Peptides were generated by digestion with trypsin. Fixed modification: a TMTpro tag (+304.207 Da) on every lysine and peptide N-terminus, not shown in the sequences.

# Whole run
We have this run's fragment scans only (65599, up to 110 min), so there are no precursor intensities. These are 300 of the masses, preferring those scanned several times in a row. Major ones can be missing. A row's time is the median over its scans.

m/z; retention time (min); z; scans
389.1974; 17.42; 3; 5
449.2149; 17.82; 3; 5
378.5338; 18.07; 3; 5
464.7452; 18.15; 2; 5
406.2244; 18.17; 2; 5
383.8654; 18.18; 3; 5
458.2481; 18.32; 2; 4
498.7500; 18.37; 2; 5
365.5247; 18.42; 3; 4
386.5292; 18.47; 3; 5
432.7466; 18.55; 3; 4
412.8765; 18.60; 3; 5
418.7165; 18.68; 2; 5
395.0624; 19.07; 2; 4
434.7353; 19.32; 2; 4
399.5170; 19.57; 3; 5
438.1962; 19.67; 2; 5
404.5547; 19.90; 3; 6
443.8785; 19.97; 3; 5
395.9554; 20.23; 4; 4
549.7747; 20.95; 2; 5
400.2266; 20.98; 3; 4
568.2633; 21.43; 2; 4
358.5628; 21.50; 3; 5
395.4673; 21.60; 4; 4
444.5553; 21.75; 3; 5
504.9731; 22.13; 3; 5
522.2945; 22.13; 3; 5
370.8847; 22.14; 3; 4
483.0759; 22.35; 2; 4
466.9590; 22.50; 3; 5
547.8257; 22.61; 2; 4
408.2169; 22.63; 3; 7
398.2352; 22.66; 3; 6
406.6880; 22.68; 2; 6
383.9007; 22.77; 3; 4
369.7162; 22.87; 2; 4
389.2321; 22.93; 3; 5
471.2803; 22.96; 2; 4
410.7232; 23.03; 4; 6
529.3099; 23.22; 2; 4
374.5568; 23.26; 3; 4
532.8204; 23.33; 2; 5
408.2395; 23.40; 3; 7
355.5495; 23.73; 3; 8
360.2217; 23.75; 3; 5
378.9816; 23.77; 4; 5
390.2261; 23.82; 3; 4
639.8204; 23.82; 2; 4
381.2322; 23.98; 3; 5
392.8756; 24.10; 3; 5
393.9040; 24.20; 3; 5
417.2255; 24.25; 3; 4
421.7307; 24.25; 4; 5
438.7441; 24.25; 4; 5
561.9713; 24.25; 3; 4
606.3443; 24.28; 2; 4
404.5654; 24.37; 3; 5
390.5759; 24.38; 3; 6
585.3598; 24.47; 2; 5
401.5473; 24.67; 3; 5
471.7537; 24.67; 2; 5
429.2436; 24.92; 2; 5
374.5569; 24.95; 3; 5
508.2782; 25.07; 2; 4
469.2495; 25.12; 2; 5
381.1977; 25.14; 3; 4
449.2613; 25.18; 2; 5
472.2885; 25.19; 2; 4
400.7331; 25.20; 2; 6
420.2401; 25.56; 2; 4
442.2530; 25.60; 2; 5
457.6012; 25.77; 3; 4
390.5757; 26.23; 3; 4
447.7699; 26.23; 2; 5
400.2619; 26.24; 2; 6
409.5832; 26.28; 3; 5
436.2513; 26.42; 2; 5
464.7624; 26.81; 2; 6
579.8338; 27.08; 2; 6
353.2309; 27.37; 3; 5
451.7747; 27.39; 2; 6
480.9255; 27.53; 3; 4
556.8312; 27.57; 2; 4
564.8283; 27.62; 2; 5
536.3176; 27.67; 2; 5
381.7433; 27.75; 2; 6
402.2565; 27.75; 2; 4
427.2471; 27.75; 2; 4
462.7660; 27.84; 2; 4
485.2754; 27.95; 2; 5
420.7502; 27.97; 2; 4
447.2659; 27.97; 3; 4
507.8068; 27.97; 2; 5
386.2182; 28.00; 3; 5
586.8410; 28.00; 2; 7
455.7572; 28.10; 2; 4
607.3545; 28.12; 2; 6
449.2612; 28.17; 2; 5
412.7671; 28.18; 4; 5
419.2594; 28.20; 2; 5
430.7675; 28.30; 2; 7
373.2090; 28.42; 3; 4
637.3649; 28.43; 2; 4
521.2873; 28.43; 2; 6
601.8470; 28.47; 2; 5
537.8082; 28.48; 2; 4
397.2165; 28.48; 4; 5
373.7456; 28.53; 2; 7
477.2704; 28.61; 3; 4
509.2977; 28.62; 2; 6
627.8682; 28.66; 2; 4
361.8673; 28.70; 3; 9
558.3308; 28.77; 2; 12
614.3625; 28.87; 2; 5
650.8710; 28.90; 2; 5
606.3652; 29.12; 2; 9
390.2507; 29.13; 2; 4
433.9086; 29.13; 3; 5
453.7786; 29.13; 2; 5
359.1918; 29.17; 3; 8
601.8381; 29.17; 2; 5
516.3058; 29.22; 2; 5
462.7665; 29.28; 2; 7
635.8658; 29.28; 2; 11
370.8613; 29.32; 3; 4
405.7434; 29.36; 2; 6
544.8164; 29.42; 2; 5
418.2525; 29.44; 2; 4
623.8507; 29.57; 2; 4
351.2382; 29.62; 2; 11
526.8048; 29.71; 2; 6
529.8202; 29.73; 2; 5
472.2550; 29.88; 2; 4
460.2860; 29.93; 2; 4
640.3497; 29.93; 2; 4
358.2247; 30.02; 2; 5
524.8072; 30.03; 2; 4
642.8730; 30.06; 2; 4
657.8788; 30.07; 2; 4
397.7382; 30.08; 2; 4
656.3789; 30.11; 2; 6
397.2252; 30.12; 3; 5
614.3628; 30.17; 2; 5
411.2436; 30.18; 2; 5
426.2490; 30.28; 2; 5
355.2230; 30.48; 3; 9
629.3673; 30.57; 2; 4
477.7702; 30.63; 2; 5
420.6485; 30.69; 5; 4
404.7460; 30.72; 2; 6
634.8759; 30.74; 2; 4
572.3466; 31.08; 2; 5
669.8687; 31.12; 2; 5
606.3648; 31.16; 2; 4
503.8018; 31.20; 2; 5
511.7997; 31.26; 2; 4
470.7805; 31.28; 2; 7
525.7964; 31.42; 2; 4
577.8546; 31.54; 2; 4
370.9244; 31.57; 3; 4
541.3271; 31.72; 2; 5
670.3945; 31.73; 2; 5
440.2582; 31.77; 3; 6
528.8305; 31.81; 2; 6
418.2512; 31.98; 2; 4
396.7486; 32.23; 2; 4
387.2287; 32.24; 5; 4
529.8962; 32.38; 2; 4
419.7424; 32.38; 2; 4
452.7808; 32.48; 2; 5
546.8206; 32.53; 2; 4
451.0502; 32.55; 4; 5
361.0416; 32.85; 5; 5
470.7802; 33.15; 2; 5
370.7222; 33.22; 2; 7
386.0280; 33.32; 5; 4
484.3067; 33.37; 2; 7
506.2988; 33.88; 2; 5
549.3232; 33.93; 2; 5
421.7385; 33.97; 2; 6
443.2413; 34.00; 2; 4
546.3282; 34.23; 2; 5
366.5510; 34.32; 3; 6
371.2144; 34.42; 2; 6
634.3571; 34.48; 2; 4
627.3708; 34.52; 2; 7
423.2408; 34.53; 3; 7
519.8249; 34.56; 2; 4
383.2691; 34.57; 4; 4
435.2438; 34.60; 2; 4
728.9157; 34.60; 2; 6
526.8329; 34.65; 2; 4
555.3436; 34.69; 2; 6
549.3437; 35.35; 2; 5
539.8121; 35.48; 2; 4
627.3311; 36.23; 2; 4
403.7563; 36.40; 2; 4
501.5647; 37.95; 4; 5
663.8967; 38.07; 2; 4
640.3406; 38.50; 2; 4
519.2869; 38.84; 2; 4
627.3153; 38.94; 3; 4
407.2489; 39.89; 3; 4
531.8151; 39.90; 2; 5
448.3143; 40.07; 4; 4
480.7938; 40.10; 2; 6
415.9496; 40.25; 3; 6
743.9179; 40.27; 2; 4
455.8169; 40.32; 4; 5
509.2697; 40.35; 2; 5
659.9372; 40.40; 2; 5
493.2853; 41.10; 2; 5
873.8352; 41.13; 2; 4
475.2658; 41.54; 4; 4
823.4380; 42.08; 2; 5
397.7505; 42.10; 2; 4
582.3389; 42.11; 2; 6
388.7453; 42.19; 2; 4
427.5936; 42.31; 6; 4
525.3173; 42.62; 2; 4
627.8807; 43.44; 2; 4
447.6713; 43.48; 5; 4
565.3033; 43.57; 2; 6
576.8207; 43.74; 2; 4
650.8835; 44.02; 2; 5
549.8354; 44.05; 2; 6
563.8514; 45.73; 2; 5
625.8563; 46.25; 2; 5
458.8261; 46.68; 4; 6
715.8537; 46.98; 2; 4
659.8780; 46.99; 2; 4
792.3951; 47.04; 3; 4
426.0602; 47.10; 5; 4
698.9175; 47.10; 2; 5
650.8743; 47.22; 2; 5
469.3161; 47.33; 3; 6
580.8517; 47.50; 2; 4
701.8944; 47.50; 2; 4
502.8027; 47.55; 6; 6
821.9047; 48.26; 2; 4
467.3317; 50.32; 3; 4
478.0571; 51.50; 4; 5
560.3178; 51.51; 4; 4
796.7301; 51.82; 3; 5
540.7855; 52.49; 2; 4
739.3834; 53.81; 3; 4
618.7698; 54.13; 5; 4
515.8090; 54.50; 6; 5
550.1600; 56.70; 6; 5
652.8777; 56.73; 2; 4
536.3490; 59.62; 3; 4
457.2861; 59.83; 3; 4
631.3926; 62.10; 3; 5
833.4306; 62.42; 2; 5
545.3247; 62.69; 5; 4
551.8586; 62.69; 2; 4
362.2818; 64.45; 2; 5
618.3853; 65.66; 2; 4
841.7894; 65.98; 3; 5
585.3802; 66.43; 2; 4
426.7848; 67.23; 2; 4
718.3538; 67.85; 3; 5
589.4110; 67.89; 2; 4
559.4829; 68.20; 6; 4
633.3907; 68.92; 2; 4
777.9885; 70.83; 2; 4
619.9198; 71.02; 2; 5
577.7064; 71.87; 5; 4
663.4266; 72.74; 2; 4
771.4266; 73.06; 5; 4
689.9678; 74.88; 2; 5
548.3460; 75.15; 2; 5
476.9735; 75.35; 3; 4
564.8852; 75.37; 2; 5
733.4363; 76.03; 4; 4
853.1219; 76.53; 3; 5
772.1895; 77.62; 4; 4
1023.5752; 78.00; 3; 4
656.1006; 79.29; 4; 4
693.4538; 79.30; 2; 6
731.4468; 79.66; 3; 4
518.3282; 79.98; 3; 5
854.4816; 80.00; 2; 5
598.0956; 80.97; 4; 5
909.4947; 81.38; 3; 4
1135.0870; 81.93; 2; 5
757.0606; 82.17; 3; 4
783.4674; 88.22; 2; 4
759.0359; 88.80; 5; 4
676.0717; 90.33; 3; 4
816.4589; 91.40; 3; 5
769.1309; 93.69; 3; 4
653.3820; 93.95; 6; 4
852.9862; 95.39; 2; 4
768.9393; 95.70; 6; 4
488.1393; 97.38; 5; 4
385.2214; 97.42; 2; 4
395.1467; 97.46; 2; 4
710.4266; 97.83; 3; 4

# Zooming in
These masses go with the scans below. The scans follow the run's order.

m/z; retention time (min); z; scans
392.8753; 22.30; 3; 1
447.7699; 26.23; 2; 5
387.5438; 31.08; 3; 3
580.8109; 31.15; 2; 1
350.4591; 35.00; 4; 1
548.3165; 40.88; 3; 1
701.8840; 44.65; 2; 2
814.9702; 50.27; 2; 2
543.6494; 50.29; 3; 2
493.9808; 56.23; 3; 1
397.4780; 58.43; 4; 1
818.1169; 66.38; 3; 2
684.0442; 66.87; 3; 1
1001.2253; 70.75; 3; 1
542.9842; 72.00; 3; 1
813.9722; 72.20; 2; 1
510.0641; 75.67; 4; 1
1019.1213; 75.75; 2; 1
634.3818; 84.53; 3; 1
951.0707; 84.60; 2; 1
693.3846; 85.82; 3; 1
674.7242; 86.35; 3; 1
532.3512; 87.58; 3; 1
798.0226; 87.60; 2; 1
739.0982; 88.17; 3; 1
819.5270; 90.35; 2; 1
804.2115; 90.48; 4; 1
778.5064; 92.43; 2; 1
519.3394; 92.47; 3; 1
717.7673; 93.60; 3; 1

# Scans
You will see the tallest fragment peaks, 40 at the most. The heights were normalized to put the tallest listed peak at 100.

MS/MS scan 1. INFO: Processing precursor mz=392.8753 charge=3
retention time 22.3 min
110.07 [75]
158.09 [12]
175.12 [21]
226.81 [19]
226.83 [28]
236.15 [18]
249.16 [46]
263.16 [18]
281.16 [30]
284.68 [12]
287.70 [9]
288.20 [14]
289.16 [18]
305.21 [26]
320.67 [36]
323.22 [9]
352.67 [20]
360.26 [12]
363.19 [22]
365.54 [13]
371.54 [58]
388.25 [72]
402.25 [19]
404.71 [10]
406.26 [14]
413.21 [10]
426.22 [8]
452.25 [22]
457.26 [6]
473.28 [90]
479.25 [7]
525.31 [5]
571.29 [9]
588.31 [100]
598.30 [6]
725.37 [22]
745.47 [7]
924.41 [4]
Candidate peptides:
- M[Oxidation]HDANIR (very high)
Fragment assignments: 110.07 imm. H, 158.09 y1-NH3, 175.12 y1, 288.20 y2, 305.21 tag ion, 352.67 b3^2, 363.19 y6^2, 371.54 p-CH4SO^3, 402.25 y3, 452.25 b1, 473.28 y4, 525.31 b2-CH4SO, 588.31 y5, 725.37 y6

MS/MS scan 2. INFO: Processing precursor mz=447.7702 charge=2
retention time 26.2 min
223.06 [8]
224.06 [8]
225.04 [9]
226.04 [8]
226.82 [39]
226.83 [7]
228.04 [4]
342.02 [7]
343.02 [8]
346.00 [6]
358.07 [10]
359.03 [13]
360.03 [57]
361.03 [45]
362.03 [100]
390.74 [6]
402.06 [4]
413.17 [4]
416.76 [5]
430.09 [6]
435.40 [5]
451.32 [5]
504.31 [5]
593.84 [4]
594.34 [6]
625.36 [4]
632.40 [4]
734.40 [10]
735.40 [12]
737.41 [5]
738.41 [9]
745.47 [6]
Candidate peptides: unknown

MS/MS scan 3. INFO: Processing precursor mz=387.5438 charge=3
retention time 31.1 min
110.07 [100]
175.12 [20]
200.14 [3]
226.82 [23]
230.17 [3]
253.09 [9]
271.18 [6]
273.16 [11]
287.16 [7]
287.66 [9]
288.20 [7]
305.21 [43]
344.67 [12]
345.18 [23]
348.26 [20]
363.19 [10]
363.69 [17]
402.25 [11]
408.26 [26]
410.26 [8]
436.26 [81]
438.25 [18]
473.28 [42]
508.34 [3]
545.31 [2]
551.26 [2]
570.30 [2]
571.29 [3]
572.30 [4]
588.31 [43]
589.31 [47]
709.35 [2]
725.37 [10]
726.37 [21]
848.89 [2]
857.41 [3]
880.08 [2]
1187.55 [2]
Compared with scan 1, this peptide measures about 15.99 Da lighter. Recurring here: scan 1's y1, y2, y3, y4, y5, y6 and y6^2. Moved by the same mass, divided by the ion's charge: that scan's b1 to 436.26, b3^2 to 344.67.
Candidate peptides:
- MHDANIR (very high)
Fragment assignments: 110.07 imm. H, 175.12 y1, 253.09 int HD, 271.18 y2-NH3, 287.16 b2^2, 288.20 y2, 305.21 tag ion, 344.67 b3^2, 363.19 y6^2, 402.25 y3, 408.26 a1, 436.26 b1, 473.28 y4, 545.31 a2, 570.30 y5-H2O, 588.31 y5, 725.37 y6

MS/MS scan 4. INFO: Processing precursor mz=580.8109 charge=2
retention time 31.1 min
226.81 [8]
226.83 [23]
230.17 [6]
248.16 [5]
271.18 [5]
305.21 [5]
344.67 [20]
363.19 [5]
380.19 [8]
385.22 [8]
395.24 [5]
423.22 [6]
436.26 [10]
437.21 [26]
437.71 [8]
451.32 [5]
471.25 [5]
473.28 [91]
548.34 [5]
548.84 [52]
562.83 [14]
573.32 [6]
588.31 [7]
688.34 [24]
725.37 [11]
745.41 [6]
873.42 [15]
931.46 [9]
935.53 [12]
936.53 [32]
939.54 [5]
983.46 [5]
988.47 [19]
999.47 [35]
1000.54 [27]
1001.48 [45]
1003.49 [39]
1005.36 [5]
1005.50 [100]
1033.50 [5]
The same neutral mass as scan 3, at another charge and at about the same time. Shared peaks include scan 3's b1, y4, y5, y6 and y6^2.
Candidate peptides:
- MHDANIR (very high)
Fragment assignments: 271.18 y2-NH3, 305.21 tag ion, 363.19 y6^2, 380.19 b4^2, 385.22 y3-NH3, 436.26 b1, 437.21 b5^2, 473.28 y4, 573.32 b2, 588.31 y5, 688.34 b3, 725.37 y6, 873.42 b5

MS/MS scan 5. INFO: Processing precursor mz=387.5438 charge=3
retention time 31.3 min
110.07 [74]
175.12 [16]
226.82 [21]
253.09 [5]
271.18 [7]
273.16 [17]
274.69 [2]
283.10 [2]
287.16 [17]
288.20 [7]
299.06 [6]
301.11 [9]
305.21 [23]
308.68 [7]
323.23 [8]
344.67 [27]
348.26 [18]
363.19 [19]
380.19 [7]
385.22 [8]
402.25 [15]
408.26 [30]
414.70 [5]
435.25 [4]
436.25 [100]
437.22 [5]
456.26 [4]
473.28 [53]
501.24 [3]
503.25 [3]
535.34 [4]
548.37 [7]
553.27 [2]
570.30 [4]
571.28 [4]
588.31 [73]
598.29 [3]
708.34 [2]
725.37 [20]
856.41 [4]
The same precursor as scan 3 and at about the same time. The peaks in common include scan 3's b3^2, y1, y2, y3, y4, y5, y6 and y6^2.
Candidate peptides:
- MHDANIR (very high)
Fragment assignments: 110.07 imm. H, 175.12 y1, 253.09 int HD, 271.18 y2-NH3, 287.16 b2^2, 288.20 y2, 301.11 int DAN, 305.21 tag ion, 344.67 b3^2, 363.19 y6^2, 380.19 b4^2, 385.22 y3-NH3, 402.25 y3, 408.26 a1, 436.25 b1, 437.22 b5^2, 456.26 y4-NH3, 473.28 y4, 570.30 y5-H2O, 571.28 y5-NH3, 588.31 y5, 708.34 y6-NH3, 725.37 y6

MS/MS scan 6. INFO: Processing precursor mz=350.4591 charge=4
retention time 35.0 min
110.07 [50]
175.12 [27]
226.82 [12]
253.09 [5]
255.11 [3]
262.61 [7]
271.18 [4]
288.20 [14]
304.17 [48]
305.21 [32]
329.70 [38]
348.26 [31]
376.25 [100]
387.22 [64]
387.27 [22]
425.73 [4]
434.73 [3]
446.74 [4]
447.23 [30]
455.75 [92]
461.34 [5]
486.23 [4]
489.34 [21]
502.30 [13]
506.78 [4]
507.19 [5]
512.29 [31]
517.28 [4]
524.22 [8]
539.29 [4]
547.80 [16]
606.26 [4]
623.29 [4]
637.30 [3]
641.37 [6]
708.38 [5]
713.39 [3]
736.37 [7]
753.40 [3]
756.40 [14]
Candidate peptides:
- ALHDRDVIR (very high)
Fragment assignments: 110.07 imm. H, 175.12 y1, 253.09 int HD, 271.18 y2-NH3, 288.20 y2, 304.17 y7^3, 305.21 tag ion, 329.70 y5^2, 348.26 a1, 376.25 b1, 387.22 y6^2, 387.27 y3, 446.74 y7-H2O^2, 447.23 y7-NH3^2, 455.75 y7^2, 461.34 a2, 486.23 int DRDV, 489.34 b2, 502.30 y4, 506.78 b6^2, 512.29 y8^2, 524.22 int HDRD, 641.37 y5-NH3, 756.40 y6-NH3

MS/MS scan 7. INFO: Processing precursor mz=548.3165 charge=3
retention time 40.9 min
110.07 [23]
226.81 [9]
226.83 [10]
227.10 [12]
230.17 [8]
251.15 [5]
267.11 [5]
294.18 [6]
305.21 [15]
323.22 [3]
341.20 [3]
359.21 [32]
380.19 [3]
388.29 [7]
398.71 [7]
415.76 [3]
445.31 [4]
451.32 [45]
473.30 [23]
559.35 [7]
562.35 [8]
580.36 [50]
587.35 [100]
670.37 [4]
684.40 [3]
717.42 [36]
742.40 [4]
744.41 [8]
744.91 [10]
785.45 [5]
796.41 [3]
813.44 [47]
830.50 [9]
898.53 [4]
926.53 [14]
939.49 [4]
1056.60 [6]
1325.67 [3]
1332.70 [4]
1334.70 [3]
Candidate peptides:
- PANPEIHEK (very high)
Fragment assignments: 110.07 imm. H, 227.10 int PE, 251.15 int IH, 267.11 int HE, 305.21 tag ion, 359.21 y3^2, 380.19 int EIH, 415.76 y4^2, 445.31 a2, 451.32 y1, 473.30 b2, 559.35 a3, 562.35 y2-H2O, 580.36 y2, 587.35 b3, 684.40 b4, 717.42 y3, 785.45 a5, 796.41 b5-NH3, 813.44 b5, 830.50 y4, 898.53 a6, 926.53 b6, 1056.60 y6

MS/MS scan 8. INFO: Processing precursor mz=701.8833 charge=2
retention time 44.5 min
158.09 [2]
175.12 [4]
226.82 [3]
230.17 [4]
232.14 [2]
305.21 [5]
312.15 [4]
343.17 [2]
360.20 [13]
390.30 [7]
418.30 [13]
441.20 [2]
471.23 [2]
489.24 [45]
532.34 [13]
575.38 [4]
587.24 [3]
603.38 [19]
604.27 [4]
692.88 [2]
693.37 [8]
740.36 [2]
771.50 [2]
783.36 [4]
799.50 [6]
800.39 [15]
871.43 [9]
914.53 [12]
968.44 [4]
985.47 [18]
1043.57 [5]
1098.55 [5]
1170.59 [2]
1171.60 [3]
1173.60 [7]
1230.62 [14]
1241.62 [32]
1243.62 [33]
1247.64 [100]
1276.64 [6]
Candidate peptides:
- LNAPVDEQGR (very high)
Fragment assignments: 158.09 y1-NH3, 175.12 y1, 232.14 y2, 305.21 tag ion, 312.15 int PVD, 343.17 y3-NH3, 360.20 y3, 390.30 a1, 418.30 b1, 441.20 int PVDE, 471.23 y4-H2O, 489.24 y4, 532.34 b2, 575.38 a3, 587.24 y5-NH3, 603.38 b3, 604.27 y5, 692.88 p-H2O^2, 693.37 p-NH3^2, 771.50 a5, 783.36 y7-NH3, 799.50 b5, 800.39 y7, 871.43 y8, 914.53 b6, 968.44 y9-NH3, 985.47 y9, 1043.57 b7

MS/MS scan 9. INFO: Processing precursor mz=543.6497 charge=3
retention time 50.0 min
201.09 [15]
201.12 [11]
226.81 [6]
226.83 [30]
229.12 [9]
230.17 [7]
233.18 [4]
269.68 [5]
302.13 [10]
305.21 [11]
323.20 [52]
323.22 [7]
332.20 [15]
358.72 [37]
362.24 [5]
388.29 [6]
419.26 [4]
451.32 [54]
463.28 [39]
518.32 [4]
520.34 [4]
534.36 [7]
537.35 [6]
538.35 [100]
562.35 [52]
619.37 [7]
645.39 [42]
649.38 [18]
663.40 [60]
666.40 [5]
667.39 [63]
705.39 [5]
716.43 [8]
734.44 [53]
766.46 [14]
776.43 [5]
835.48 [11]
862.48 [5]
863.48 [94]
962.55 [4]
Candidate peptides:
- GTVTAEVESK (very high)
Fragment assignments: 201.09 int AE, 201.12 int TV, 229.12 int EV, 269.68 y2^2, 302.13 int TAE, 305.21 tag ion, 362.24 b1, 451.32 y1, 463.28 b2, 520.34 y2-H2O, 534.36 a3, 538.35 y2, 562.35 b3, 645.39 b4-H2O, 649.38 y3-H2O, 663.40 b4, 667.39 y3, 716.43 b5-H2O, 734.44 b5, 766.46 y4, 835.48 a6, 863.48 b6, 962.55 b7

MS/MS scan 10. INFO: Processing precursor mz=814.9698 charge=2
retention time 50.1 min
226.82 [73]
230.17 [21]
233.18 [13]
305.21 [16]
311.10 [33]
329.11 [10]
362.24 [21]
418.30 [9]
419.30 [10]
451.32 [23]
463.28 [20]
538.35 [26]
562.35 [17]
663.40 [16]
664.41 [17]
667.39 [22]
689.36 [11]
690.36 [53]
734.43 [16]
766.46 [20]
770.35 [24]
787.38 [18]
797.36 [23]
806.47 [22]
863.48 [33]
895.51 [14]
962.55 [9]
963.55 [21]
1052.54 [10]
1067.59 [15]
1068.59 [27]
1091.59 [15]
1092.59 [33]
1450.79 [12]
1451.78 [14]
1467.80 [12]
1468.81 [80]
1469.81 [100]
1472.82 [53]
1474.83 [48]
Same neutral mass as scan 9, in a different charge state and at about the same time. Recurring here: that scan's b4, b5, b6, b7, y1, y2, y3 and y4.
Candidate peptides:
- GTVTAEVESK (very high)
Fragment assignments: 305.21 tag ion, 362.24 b1, 451.32 y1, 463.28 b2, 538.35 y2, 562.35 b3, 663.40 b4, 667.39 y3, 734.43 b5, 766.46 y4, 863.48 b6, 895.51 y5, 962.55 b7, 1067.59 y7, 1091.59 b8

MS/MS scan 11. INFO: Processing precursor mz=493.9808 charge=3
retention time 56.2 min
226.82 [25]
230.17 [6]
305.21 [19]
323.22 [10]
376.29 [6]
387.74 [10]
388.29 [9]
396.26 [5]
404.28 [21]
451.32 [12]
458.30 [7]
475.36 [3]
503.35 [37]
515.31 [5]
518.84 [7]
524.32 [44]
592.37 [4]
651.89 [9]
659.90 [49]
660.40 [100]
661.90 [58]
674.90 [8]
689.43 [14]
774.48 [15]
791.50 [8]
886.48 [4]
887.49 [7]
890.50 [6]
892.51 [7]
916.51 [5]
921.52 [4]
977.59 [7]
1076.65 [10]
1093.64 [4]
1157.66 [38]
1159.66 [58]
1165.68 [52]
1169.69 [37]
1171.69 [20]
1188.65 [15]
Candidate peptides:
- VVWPSRK (high)
Fragment assignments: 305.21 tag ion, 376.29 a1, 387.74 y4-NH3^2, 396.26 y4^2, 404.28 b1, 451.32 y1, 475.36 a2, 503.35 b2, 515.31 b6^2, 689.43 b3, 774.48 y4-NH3, 791.50 y4, 977.59 y5, 1076.65 y6

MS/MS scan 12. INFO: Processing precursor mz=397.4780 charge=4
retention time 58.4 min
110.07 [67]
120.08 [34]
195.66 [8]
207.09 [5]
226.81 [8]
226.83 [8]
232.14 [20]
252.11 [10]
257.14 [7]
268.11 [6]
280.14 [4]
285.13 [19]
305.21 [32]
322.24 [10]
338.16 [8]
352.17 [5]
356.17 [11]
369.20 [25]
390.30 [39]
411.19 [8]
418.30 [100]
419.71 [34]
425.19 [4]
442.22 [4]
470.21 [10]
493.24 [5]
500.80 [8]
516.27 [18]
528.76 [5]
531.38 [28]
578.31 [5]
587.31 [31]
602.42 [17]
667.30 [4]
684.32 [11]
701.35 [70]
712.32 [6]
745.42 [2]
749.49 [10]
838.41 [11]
Candidate peptides:
- IIAFHNAFHGR (very high)
Fragment assignments: 110.07 imm. H, 120.08 imm. F, 232.14 y2, 252.11 int HN, 257.14 int FH-CO, 280.14 y7^3, 285.13 int FH, 305.21 tag ion, 352.17 y3-NH3, 356.17 int AFH, 369.20 y3, 390.30 a1, 411.19 y7-NH3^2, 418.30 b1, 419.71 y7^2, 470.21 int AFHN, 493.24 y8^2, 500.80 b6^2, 516.27 y4, 528.76 y9^2, 531.38 b2, 587.31 y5, 602.42 b3, 684.32 y6-NH3, 701.35 y6, 749.49 b4, 838.41 y7

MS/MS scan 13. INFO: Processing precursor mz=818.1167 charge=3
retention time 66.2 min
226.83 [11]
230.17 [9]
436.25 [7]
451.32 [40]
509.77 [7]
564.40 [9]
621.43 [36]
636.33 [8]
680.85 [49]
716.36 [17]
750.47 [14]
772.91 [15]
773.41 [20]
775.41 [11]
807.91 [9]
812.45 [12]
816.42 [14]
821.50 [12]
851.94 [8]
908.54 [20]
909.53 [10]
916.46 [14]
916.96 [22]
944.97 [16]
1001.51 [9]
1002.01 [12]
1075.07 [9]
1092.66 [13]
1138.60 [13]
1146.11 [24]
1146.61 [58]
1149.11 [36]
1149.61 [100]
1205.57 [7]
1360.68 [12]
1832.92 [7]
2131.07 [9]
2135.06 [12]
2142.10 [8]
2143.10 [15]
Candidate peptides:
- MAERPEVQDALSAEGLK (very high)
Fragment assignments: 436.25 b1, 451.32 y1, 509.77 b6^2, 564.40 y2, 621.43 y3, 636.33 b3, 680.85 b9^2, 716.36 b10^2, 750.47 y4, 772.91 b11^2, 773.41 b11^2 M+1, 775.41 b4-NH3, 807.91 b12-NH3^2, 812.45 p-NH3^3, 816.42 b12^2, 821.50 y5, 851.94 b13^2, 908.54 y6, 916.46 b14^2, 916.96 b14^2 M+1, 944.97 b15^2, 1001.51 b16^2, 1002.01 b16^2 M+1, 1092.66 y8, 1360.68 b9

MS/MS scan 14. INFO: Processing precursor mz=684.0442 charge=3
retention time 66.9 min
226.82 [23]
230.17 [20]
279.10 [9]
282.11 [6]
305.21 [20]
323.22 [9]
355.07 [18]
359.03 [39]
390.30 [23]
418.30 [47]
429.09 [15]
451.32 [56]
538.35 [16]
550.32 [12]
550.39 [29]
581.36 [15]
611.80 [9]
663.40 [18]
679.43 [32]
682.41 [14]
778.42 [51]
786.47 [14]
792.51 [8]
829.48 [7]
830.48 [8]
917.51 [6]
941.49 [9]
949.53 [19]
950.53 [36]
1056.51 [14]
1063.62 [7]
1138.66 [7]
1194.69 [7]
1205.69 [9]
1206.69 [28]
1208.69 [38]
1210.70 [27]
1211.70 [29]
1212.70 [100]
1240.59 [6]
Candidate peptides:
- TGSLDYDTTIEVK (very high)
Fragment assignments: 305.21 tag ion, 451.32 y1, 550.32 b3, 550.39 y2, 663.40 b4, 679.43 y3, 778.42 b5, 792.51 y4, 941.49 b6, 1056.51 b7, 1240.59 b9-H2O

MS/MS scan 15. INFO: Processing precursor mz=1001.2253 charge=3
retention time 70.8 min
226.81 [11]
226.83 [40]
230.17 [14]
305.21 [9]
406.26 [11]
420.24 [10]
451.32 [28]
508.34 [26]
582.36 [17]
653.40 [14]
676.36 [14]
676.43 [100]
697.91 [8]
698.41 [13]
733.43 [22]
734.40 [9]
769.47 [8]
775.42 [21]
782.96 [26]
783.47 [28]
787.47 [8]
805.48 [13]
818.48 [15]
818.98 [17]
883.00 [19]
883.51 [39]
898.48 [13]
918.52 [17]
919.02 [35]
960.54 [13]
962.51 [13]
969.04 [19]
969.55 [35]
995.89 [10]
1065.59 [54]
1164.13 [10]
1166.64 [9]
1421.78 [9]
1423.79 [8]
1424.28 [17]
Candidate peptides:
- TAQELDKAVAEATPYEPAGK (very high)
Fragment assignments: 305.21 tag ion, 406.26 b1, 451.32 y1, 508.34 y2, 676.43 y4, 697.91 b7^2, 698.41 b7^2 M+1, 733.43 b8^2, 734.40 b4, 782.96 b9^2, 783.47 b9^2 M+1, 787.47 y5-H2O, 805.48 y5, 818.48 b10^2, 818.98 b10^2 M+1, 883.00 b11^2, 883.51 b11^2 M+1, 918.52 b12^2, 919.02 b12^2 M+1, 960.54 b13-NH3^2, 962.51 b6, 969.04 b13^2, 969.55 b13^2 M+1, 1065.59 y7, 1166.64 y8

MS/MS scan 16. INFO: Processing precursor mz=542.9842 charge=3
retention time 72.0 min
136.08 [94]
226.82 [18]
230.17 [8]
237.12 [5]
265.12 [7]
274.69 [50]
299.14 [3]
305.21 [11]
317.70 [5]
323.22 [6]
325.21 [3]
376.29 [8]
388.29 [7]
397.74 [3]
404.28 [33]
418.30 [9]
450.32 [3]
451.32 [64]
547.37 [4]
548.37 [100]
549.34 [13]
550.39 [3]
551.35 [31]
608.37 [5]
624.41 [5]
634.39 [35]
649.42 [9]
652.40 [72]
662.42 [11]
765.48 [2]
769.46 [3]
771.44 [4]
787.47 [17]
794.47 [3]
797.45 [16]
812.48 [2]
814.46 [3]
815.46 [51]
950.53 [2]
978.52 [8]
Candidate peptides:
- VFTYYTPK (very high)
Fragment assignments: 136.08 imm. Y, 237.12 int TY-CO, 265.12 int TY, 274.69 y2^2, 305.21 tag ion, 325.21 y3^2, 376.29 a1, 397.74 y4-H2O^2, 404.28 b1, 451.32 y1, 548.37 y2, 551.35 b2, 624.41 a3, 634.39 b3-H2O, 649.42 y3, 652.40 b3, 787.47 a4, 794.47 y4-H2O, 797.45 b4-H2O, 812.48 y4, 815.46 b4, 950.53 a5, 978.52 b5

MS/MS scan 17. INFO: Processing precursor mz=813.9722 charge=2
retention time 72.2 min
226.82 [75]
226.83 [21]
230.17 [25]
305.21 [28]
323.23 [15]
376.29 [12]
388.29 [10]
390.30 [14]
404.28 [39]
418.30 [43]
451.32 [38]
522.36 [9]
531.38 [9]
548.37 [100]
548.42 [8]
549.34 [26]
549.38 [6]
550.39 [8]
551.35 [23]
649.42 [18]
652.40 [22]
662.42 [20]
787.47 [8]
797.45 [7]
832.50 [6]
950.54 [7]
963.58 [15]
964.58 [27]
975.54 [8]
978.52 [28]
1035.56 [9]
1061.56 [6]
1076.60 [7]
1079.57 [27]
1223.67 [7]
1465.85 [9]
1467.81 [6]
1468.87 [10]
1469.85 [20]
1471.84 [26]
Same neutral mass as scan 16, in a different charge state and at about the same time. Shared peaks include scan 16's b1, b2, b3, b5, y1, y2 and y3.
Candidate peptides:
- VFTYYTPK (very high)
Fragment assignments: 305.21 tag ion, 376.29 a1, 404.28 b1, 451.32 y1, 548.37 y2, 551.35 b2, 649.42 y3, 652.40 b3, 797.45 b4-H2O, 950.54 a5, 975.54 y5, 978.52 b5, 1061.56 b6-H2O, 1076.60 y6, 1079.57 b6, 1223.67 y7

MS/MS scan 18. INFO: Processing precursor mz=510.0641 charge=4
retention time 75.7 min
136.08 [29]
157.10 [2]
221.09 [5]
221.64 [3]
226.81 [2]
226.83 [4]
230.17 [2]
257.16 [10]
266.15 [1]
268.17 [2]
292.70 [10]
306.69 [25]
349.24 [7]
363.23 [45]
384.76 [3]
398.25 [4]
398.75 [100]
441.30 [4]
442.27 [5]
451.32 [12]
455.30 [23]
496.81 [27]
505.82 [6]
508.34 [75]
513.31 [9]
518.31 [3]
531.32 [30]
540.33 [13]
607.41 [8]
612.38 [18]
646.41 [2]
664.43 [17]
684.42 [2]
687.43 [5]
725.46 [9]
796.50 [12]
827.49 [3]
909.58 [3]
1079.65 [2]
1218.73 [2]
Candidate peptides:
- HAVIALTSIYGVGK (very high)
Fragment assignments: 136.08 imm. Y, 157.10 int GV, 221.09 int YG, 221.64 b1^2, 257.16 b2^2, 306.69 b3^2, 363.23 b4^2, 398.75 b5^2, 442.27 b1, 451.32 y1, 455.30 b6^2, 496.81 b7-H2O^2, 505.82 b7^2, 508.34 y2, 513.31 b2, 540.33 b8-H2O^2, 607.41 y3, 612.38 b3, 664.43 y4, 725.46 b4, 796.50 b5, 827.49 y5, 909.58 b6, 1079.65 b8-H2O

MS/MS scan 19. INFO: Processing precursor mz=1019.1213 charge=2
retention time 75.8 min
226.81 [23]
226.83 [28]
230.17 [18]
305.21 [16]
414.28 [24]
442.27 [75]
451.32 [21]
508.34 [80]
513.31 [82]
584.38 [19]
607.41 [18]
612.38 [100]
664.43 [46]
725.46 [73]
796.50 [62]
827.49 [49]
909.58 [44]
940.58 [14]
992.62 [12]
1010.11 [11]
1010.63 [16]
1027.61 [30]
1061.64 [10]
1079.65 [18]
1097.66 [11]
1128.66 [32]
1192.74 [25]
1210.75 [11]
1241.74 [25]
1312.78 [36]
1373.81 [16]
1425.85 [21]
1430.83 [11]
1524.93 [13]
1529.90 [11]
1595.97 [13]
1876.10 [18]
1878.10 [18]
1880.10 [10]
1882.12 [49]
The same neutral mass as scan 18, at another charge and at about the same time. The peaks in common include that scan's b4, b5, b6, y1, y2, y3, y4 and y5.
Candidate peptides:
- HAVIALTSIYGVGK (very high)
Fragment assignments: 305.21 tag ion, 414.28 a1, 442.27 b1, 451.32 y1, 508.34 y2, 513.31 b2, 584.38 a3, 607.41 y3, 612.38 b3, 664.43 y4, 725.46 b4, 796.50 b5, 827.49 y5, 909.58 b6, 940.58 y6, 992.62 b7-H2O, 1010.11 p-H2O^2, 1010.63 b7, 1027.61 y7, 1079.65 b8-H2O, 1097.66 b8, 1128.66 y8, 1192.74 b9-H2O, 1210.75 b9, 1241.74 y9, 1312.78 y10, 1373.81 b10, 1425.85 y11, 1430.83 b11, 1524.93 y12, 1529.90 b12, 1595.97 y13

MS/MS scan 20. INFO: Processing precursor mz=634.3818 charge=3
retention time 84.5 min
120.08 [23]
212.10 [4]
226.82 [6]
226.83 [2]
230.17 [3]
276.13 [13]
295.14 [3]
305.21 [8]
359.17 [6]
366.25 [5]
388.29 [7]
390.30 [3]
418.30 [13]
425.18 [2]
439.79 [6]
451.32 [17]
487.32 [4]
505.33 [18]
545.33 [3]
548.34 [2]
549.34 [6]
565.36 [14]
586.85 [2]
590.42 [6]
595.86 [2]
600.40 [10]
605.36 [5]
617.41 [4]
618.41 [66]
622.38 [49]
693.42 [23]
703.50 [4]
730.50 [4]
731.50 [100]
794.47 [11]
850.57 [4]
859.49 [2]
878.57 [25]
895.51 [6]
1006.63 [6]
Candidate peptides:
- LSIIFQTTAGNK (very high)
Fragment assignments: 120.08 imm. F, 276.13 int FQ, 305.21 tag ion, 390.30 a1, 418.30 b1, 451.32 y1, 487.32 b2-H2O, 505.33 b2, 548.34 y2-NH3, 565.36 y2, 590.42 a3, 600.40 b3-H2O, 605.36 y3-NH3, 618.41 b3, 622.38 y3, 693.42 y4, 703.50 a4, 731.50 b4, 794.47 y5, 850.57 a5, 878.57 b5, 1006.63 b6

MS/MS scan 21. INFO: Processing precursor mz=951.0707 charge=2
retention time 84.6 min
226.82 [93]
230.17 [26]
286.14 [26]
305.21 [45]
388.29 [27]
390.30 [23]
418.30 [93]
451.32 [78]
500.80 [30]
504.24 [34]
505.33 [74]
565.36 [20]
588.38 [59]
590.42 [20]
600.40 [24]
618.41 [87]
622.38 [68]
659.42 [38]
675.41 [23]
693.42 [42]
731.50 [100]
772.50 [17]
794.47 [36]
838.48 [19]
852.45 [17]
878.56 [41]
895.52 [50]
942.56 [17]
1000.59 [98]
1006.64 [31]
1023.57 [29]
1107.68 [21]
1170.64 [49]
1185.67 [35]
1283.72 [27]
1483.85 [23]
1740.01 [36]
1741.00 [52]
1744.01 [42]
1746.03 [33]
The same neutral mass as scan 20, in a different charge state and at about the same time. The peaks in common include that scan's b3, b4, b5, y1, y2, y3, y4 and y5.
Candidate peptides:
- LSIIFQTTAGNK (very high)
Fragment assignments: 305.21 tag ion, 390.30 a1, 418.30 b1, 451.32 y1, 505.33 b2, 565.36 y2, 590.42 a3, 600.40 b3-H2O, 618.41 b3, 622.38 y3, 675.41 y4-H2O, 693.42 y4, 731.50 b4, 794.47 y5, 878.56 b5, 895.52 y6, 942.56 p-NH3^2, 1023.57 y7, 1107.68 b7, 1170.64 y8, 1283.72 y9, 1483.85 y11

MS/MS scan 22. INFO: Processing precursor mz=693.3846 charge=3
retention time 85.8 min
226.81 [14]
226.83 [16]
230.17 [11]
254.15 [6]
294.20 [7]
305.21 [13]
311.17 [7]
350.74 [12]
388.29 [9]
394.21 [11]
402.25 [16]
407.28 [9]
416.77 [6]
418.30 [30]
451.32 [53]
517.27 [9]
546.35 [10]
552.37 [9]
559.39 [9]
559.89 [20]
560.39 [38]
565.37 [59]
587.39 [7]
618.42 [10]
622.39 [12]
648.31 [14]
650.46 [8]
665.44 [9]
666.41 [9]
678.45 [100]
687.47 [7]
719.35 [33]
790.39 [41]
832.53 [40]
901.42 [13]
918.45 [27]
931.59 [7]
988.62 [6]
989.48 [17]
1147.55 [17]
Candidate peptides:
- LFLPGVGTAQAAMDQVR (very high)
Fragment assignments: 254.15 int PGV, 305.21 tag ion, 311.17 int PGVG, 402.25 y3, 418.30 b1, 517.27 y4, 565.37 b2, 648.31 y5, 650.46 a3, 678.45 b3, 719.35 y6, 790.39 y7, 832.53 b5, 901.42 y8-NH3, 918.45 y8, 931.59 b6, 988.62 b7, 989.48 y9, 1147.55 y11

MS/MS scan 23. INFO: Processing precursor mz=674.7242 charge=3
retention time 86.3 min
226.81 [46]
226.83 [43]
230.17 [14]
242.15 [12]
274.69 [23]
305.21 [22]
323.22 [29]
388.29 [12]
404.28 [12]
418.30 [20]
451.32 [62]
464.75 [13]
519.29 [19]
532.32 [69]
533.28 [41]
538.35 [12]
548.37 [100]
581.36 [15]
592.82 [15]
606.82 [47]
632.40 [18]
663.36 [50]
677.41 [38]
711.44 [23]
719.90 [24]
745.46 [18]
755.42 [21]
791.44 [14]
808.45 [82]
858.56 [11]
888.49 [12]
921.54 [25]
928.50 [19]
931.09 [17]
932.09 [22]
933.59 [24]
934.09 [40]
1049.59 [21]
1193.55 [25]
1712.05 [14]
Candidate peptides:
- TIGTMLQYVYPK (very high)
Fragment assignments: 274.69 y2^2, 305.21 tag ion, 451.32 y1, 548.37 y2, 677.41 b4, 711.44 y3, 808.45 b5, 921.54 b6, 1049.59 b7

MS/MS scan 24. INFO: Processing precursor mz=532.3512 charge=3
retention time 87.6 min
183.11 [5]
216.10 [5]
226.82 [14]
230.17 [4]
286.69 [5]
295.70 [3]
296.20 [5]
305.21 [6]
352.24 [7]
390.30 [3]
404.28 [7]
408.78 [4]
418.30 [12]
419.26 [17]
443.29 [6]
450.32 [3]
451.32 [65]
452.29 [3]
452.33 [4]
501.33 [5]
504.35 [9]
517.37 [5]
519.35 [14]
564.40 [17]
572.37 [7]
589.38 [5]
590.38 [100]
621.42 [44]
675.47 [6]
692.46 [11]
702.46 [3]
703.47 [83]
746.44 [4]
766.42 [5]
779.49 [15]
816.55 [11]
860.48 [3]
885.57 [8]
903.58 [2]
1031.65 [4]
Candidate peptides:
- LTAILSAGLK (very high)
Fragment assignments: 216.10 int SAG, 305.21 tag ion, 390.30 a1, 418.30 b1, 451.32 y1, 501.33 b2-H2O, 519.35 b2, 564.40 y2, 572.37 b3-H2O, 589.38 y9^2, 590.38 b3, 621.42 y3, 675.47 a4, 692.46 y4, 703.47 b4, 779.49 y5, 816.55 b5, 885.57 b6-H2O, 903.58 b6, 1031.65 b8

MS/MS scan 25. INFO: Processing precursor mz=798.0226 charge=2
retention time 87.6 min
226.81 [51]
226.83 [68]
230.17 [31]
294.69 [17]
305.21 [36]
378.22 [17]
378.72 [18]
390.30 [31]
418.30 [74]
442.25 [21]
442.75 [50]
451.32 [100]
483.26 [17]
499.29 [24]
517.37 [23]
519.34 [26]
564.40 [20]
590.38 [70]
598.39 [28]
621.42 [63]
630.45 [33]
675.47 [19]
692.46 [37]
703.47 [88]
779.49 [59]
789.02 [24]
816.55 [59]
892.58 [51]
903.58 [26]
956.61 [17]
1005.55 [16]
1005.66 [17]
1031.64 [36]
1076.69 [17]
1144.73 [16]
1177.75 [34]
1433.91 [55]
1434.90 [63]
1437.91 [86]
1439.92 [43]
The same neutral mass as scan 24, at another charge and at about the same time. Shared peaks include that scan's b5, b6, b8, y1, y2, y3, y4 and y5.
Candidate peptides:
- LTAILSAGLK (very high)
Fragment assignments: 305.21 tag ion, 390.30 a1, 418.30 b1, 451.32 y1, 519.34 b2, 564.40 y2, 590.38 b3, 621.42 y3, 675.47 a4, 692.46 y4, 703.47 b4, 779.49 y5, 789.02 p-H2O^2, 816.55 b5, 892.58 y6, 903.58 b6, 956.61 b7-H2O, 1005.66 y7, 1031.64 b8, 1076.69 y8, 1144.73 b9, 1177.75 y9

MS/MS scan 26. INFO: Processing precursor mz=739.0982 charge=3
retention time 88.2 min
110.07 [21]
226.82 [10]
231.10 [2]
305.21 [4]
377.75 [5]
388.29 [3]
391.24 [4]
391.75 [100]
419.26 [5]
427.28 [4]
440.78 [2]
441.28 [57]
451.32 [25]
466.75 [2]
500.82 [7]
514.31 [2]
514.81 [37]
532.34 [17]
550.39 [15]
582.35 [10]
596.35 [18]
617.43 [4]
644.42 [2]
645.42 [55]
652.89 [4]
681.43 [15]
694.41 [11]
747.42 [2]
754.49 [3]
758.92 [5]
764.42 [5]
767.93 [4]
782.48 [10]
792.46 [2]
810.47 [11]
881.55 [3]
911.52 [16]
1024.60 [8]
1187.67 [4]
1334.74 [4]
Candidate peptides:
- NLIHVFYLTEMVK (very high)
Fragment assignments: 110.07 imm. H, 231.10 int TE, 305.21 tag ion, 391.75 b4^2, 419.26 b1, 441.28 b5^2, 451.32 y1, 514.81 b6^2, 532.34 b2, 550.39 y2, 596.35 b7^2, 617.43 a3, 645.42 b3, 652.89 b8^2, 681.43 y3, 694.41 b9-H2O^2, 754.49 a4, 758.92 b10-H2O^2, 767.93 b10^2, 782.48 b4, 792.46 y4-H2O, 810.47 y4, 881.55 b5, 911.52 y5, 1024.60 y6, 1187.67 y7, 1334.74 y8

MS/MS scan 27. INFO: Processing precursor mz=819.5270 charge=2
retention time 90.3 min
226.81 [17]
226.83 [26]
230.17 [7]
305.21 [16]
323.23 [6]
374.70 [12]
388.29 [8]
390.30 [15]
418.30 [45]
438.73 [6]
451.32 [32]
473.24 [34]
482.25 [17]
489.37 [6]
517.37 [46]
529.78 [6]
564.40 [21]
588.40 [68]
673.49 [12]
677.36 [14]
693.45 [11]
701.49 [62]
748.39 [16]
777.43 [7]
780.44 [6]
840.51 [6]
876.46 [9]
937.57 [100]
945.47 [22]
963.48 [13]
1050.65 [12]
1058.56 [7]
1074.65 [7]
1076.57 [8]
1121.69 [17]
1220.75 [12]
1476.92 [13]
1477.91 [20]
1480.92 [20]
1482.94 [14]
Candidate peptides:
- LVALPFELK (very high)
Fragment assignments: 305.21 tag ion, 390.30 a1, 418.30 b1, 451.32 y1, 489.37 a2, 517.37 b2, 564.40 y2, 588.40 b3, 673.49 a4, 693.45 y3, 701.49 b4, 840.51 y4, 937.57 y5, 1050.65 y6, 1074.65 b7, 1121.69 y7, 1220.75 y8

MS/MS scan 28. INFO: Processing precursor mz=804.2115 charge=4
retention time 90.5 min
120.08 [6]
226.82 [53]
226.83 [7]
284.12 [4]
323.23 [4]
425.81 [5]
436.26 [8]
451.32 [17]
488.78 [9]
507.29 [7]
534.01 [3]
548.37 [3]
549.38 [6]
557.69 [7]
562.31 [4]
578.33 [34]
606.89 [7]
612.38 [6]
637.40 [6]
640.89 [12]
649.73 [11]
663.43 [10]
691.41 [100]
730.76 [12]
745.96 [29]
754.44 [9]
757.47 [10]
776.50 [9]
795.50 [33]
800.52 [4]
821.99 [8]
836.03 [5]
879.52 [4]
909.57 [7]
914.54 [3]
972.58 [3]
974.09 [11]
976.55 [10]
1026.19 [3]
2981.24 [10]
Candidate peptides:
- KIPFEGPLVPDAAFFPQNWK (very high)
Fragment assignments: 120.08 imm. F, 284.12 int EGP, 425.81 b2^2, 451.32 y1, 488.78 y5^2, 562.31 y6^2, 612.38 b5^2, 637.40 y2, 640.89 b6^2, 745.96 b8^2, 795.50 b9^2, 972.58 b13^2, 976.55 y5

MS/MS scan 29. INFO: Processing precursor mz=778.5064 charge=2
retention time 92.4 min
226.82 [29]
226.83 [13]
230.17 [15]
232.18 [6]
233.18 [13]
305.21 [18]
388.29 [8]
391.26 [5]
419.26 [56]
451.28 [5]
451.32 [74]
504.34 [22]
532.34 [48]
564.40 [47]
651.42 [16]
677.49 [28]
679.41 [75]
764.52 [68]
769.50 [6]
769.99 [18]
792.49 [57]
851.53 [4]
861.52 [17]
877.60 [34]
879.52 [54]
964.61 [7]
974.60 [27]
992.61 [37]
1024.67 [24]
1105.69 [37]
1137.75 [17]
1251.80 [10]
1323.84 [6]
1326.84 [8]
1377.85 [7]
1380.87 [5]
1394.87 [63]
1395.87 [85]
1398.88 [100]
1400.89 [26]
Candidate peptides:
- NLFLSLLK (very high)
Fragment assignments: 305.21 tag ion, 391.26 a1, 419.26 b1, 451.32 y1, 504.34 a2, 532.34 b2, 564.40 y2, 651.42 a3, 677.49 y3, 679.41 b3, 764.52 y4, 769.50 p-H2O^2, 769.99 p-NH3^2, 792.49 b4, 851.53 a5, 861.52 b5-H2O, 877.60 y5, 879.52 b5, 964.61 a6, 974.60 b6-H2O, 992.61 b6, 1024.67 y6, 1105.69 b7, 1137.75 y7

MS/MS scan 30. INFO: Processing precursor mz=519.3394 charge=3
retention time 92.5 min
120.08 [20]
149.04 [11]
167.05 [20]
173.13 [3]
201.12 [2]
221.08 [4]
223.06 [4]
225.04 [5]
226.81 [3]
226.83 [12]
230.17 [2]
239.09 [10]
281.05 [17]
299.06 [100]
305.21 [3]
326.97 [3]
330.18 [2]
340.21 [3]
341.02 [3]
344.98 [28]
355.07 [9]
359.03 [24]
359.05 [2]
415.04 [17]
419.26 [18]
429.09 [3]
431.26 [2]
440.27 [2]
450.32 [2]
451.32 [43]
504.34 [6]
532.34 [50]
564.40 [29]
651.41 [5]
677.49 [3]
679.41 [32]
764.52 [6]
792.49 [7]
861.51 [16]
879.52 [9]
Same neutral mass as scan 29, in a different charge state and at about the same time. The peaks in common include scan 29's b2, b3, b4, b5, y1, y2, y3 and y4.
Candidate peptides:
- NLFLSLLK (very high)
Fragment assignments: 120.08 imm. F, 173.13 int LS-CO, 201.12 int LS, 305.21 tag ion, 419.26 b1, 451.32 y1, 504.34 a2, 532.34 b2, 564.40 y2, 651.41 a3, 677.49 y3, 679.41 b3, 764.52 y4, 792.49 b4, 861.51 b5-H2O, 879.52 b5

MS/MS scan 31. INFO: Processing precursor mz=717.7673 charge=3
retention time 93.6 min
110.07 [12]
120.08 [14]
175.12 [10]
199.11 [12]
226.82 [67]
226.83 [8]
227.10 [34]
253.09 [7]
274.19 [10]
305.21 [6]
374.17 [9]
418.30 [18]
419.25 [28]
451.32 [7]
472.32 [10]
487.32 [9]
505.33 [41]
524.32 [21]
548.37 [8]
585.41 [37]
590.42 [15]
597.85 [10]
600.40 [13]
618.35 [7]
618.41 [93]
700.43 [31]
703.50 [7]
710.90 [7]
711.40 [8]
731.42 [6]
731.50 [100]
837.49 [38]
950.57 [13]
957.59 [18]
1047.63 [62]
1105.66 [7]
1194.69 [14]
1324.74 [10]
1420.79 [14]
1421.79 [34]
Candidate peptides:
- LSLIPEFPLHDLALLR (very high)
Fragment assignments: 110.07 imm. H, 120.08 imm. F, 175.12 y1, 199.11 int PE-CO, 227.10 int PE, 253.09 int HD, 305.21 tag ion, 374.17 int PEF, 418.30 b1, 419.25 y7^2, 472.32 y4, 487.32 b2-H2O, 505.33 b2, 524.32 y9^2, 585.41 y5, 590.42 a3, 597.85 y10^2, 600.40 b3-H2O, 618.41 b3, 700.43 y6, 703.50 a4, 710.90 y12^2, 711.40 y12^2 M+1, 731.50 b4, 837.49 y7, 950.57 y8, 957.59 b6, 1047.63 y9, 1194.69 y10, 1420.79 y12

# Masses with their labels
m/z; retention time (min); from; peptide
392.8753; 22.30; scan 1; M[Oxidation]HDANIR
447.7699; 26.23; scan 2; no label
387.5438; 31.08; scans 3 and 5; MHDANIR
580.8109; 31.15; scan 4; MHDANIR
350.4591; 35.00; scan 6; ALHDRDVIR
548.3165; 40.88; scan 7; PANPEIHEK
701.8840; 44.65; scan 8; LNAPVDEQGR
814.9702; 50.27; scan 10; GTVTAEVESK
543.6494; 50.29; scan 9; GTVTAEVESK
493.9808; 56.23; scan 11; VVWPSRK
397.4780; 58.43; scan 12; IIAFHNAFHGR
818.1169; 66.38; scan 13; MAERPEVQDALSAEGLK
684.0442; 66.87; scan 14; TGSLDYDTTIEVK
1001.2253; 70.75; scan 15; TAQELDKAVAEATPYEPAGK
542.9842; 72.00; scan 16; VFTYYTPK
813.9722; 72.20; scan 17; VFTYYTPK
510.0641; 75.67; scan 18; HAVIALTSIYGVGK
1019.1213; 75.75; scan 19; HAVIALTSIYGVGK
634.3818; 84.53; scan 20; LSIIFQTTAGNK
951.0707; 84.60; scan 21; LSIIFQTTAGNK
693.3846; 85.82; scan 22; LFLPGVGTAQAAMDQVR
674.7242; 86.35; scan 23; TIGTMLQYVYPK
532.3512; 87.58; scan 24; LTAILSAGLK
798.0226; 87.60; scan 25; LTAILSAGLK
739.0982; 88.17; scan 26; NLIHVFYLTEMVK
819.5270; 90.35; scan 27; LVALPFELK
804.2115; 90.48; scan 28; KIPFEGPLVPDAAFFPQNWK
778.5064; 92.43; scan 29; NLFLSLLK
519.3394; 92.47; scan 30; NLFLSLLK
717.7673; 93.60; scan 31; LSLIPEFPLHDLALLR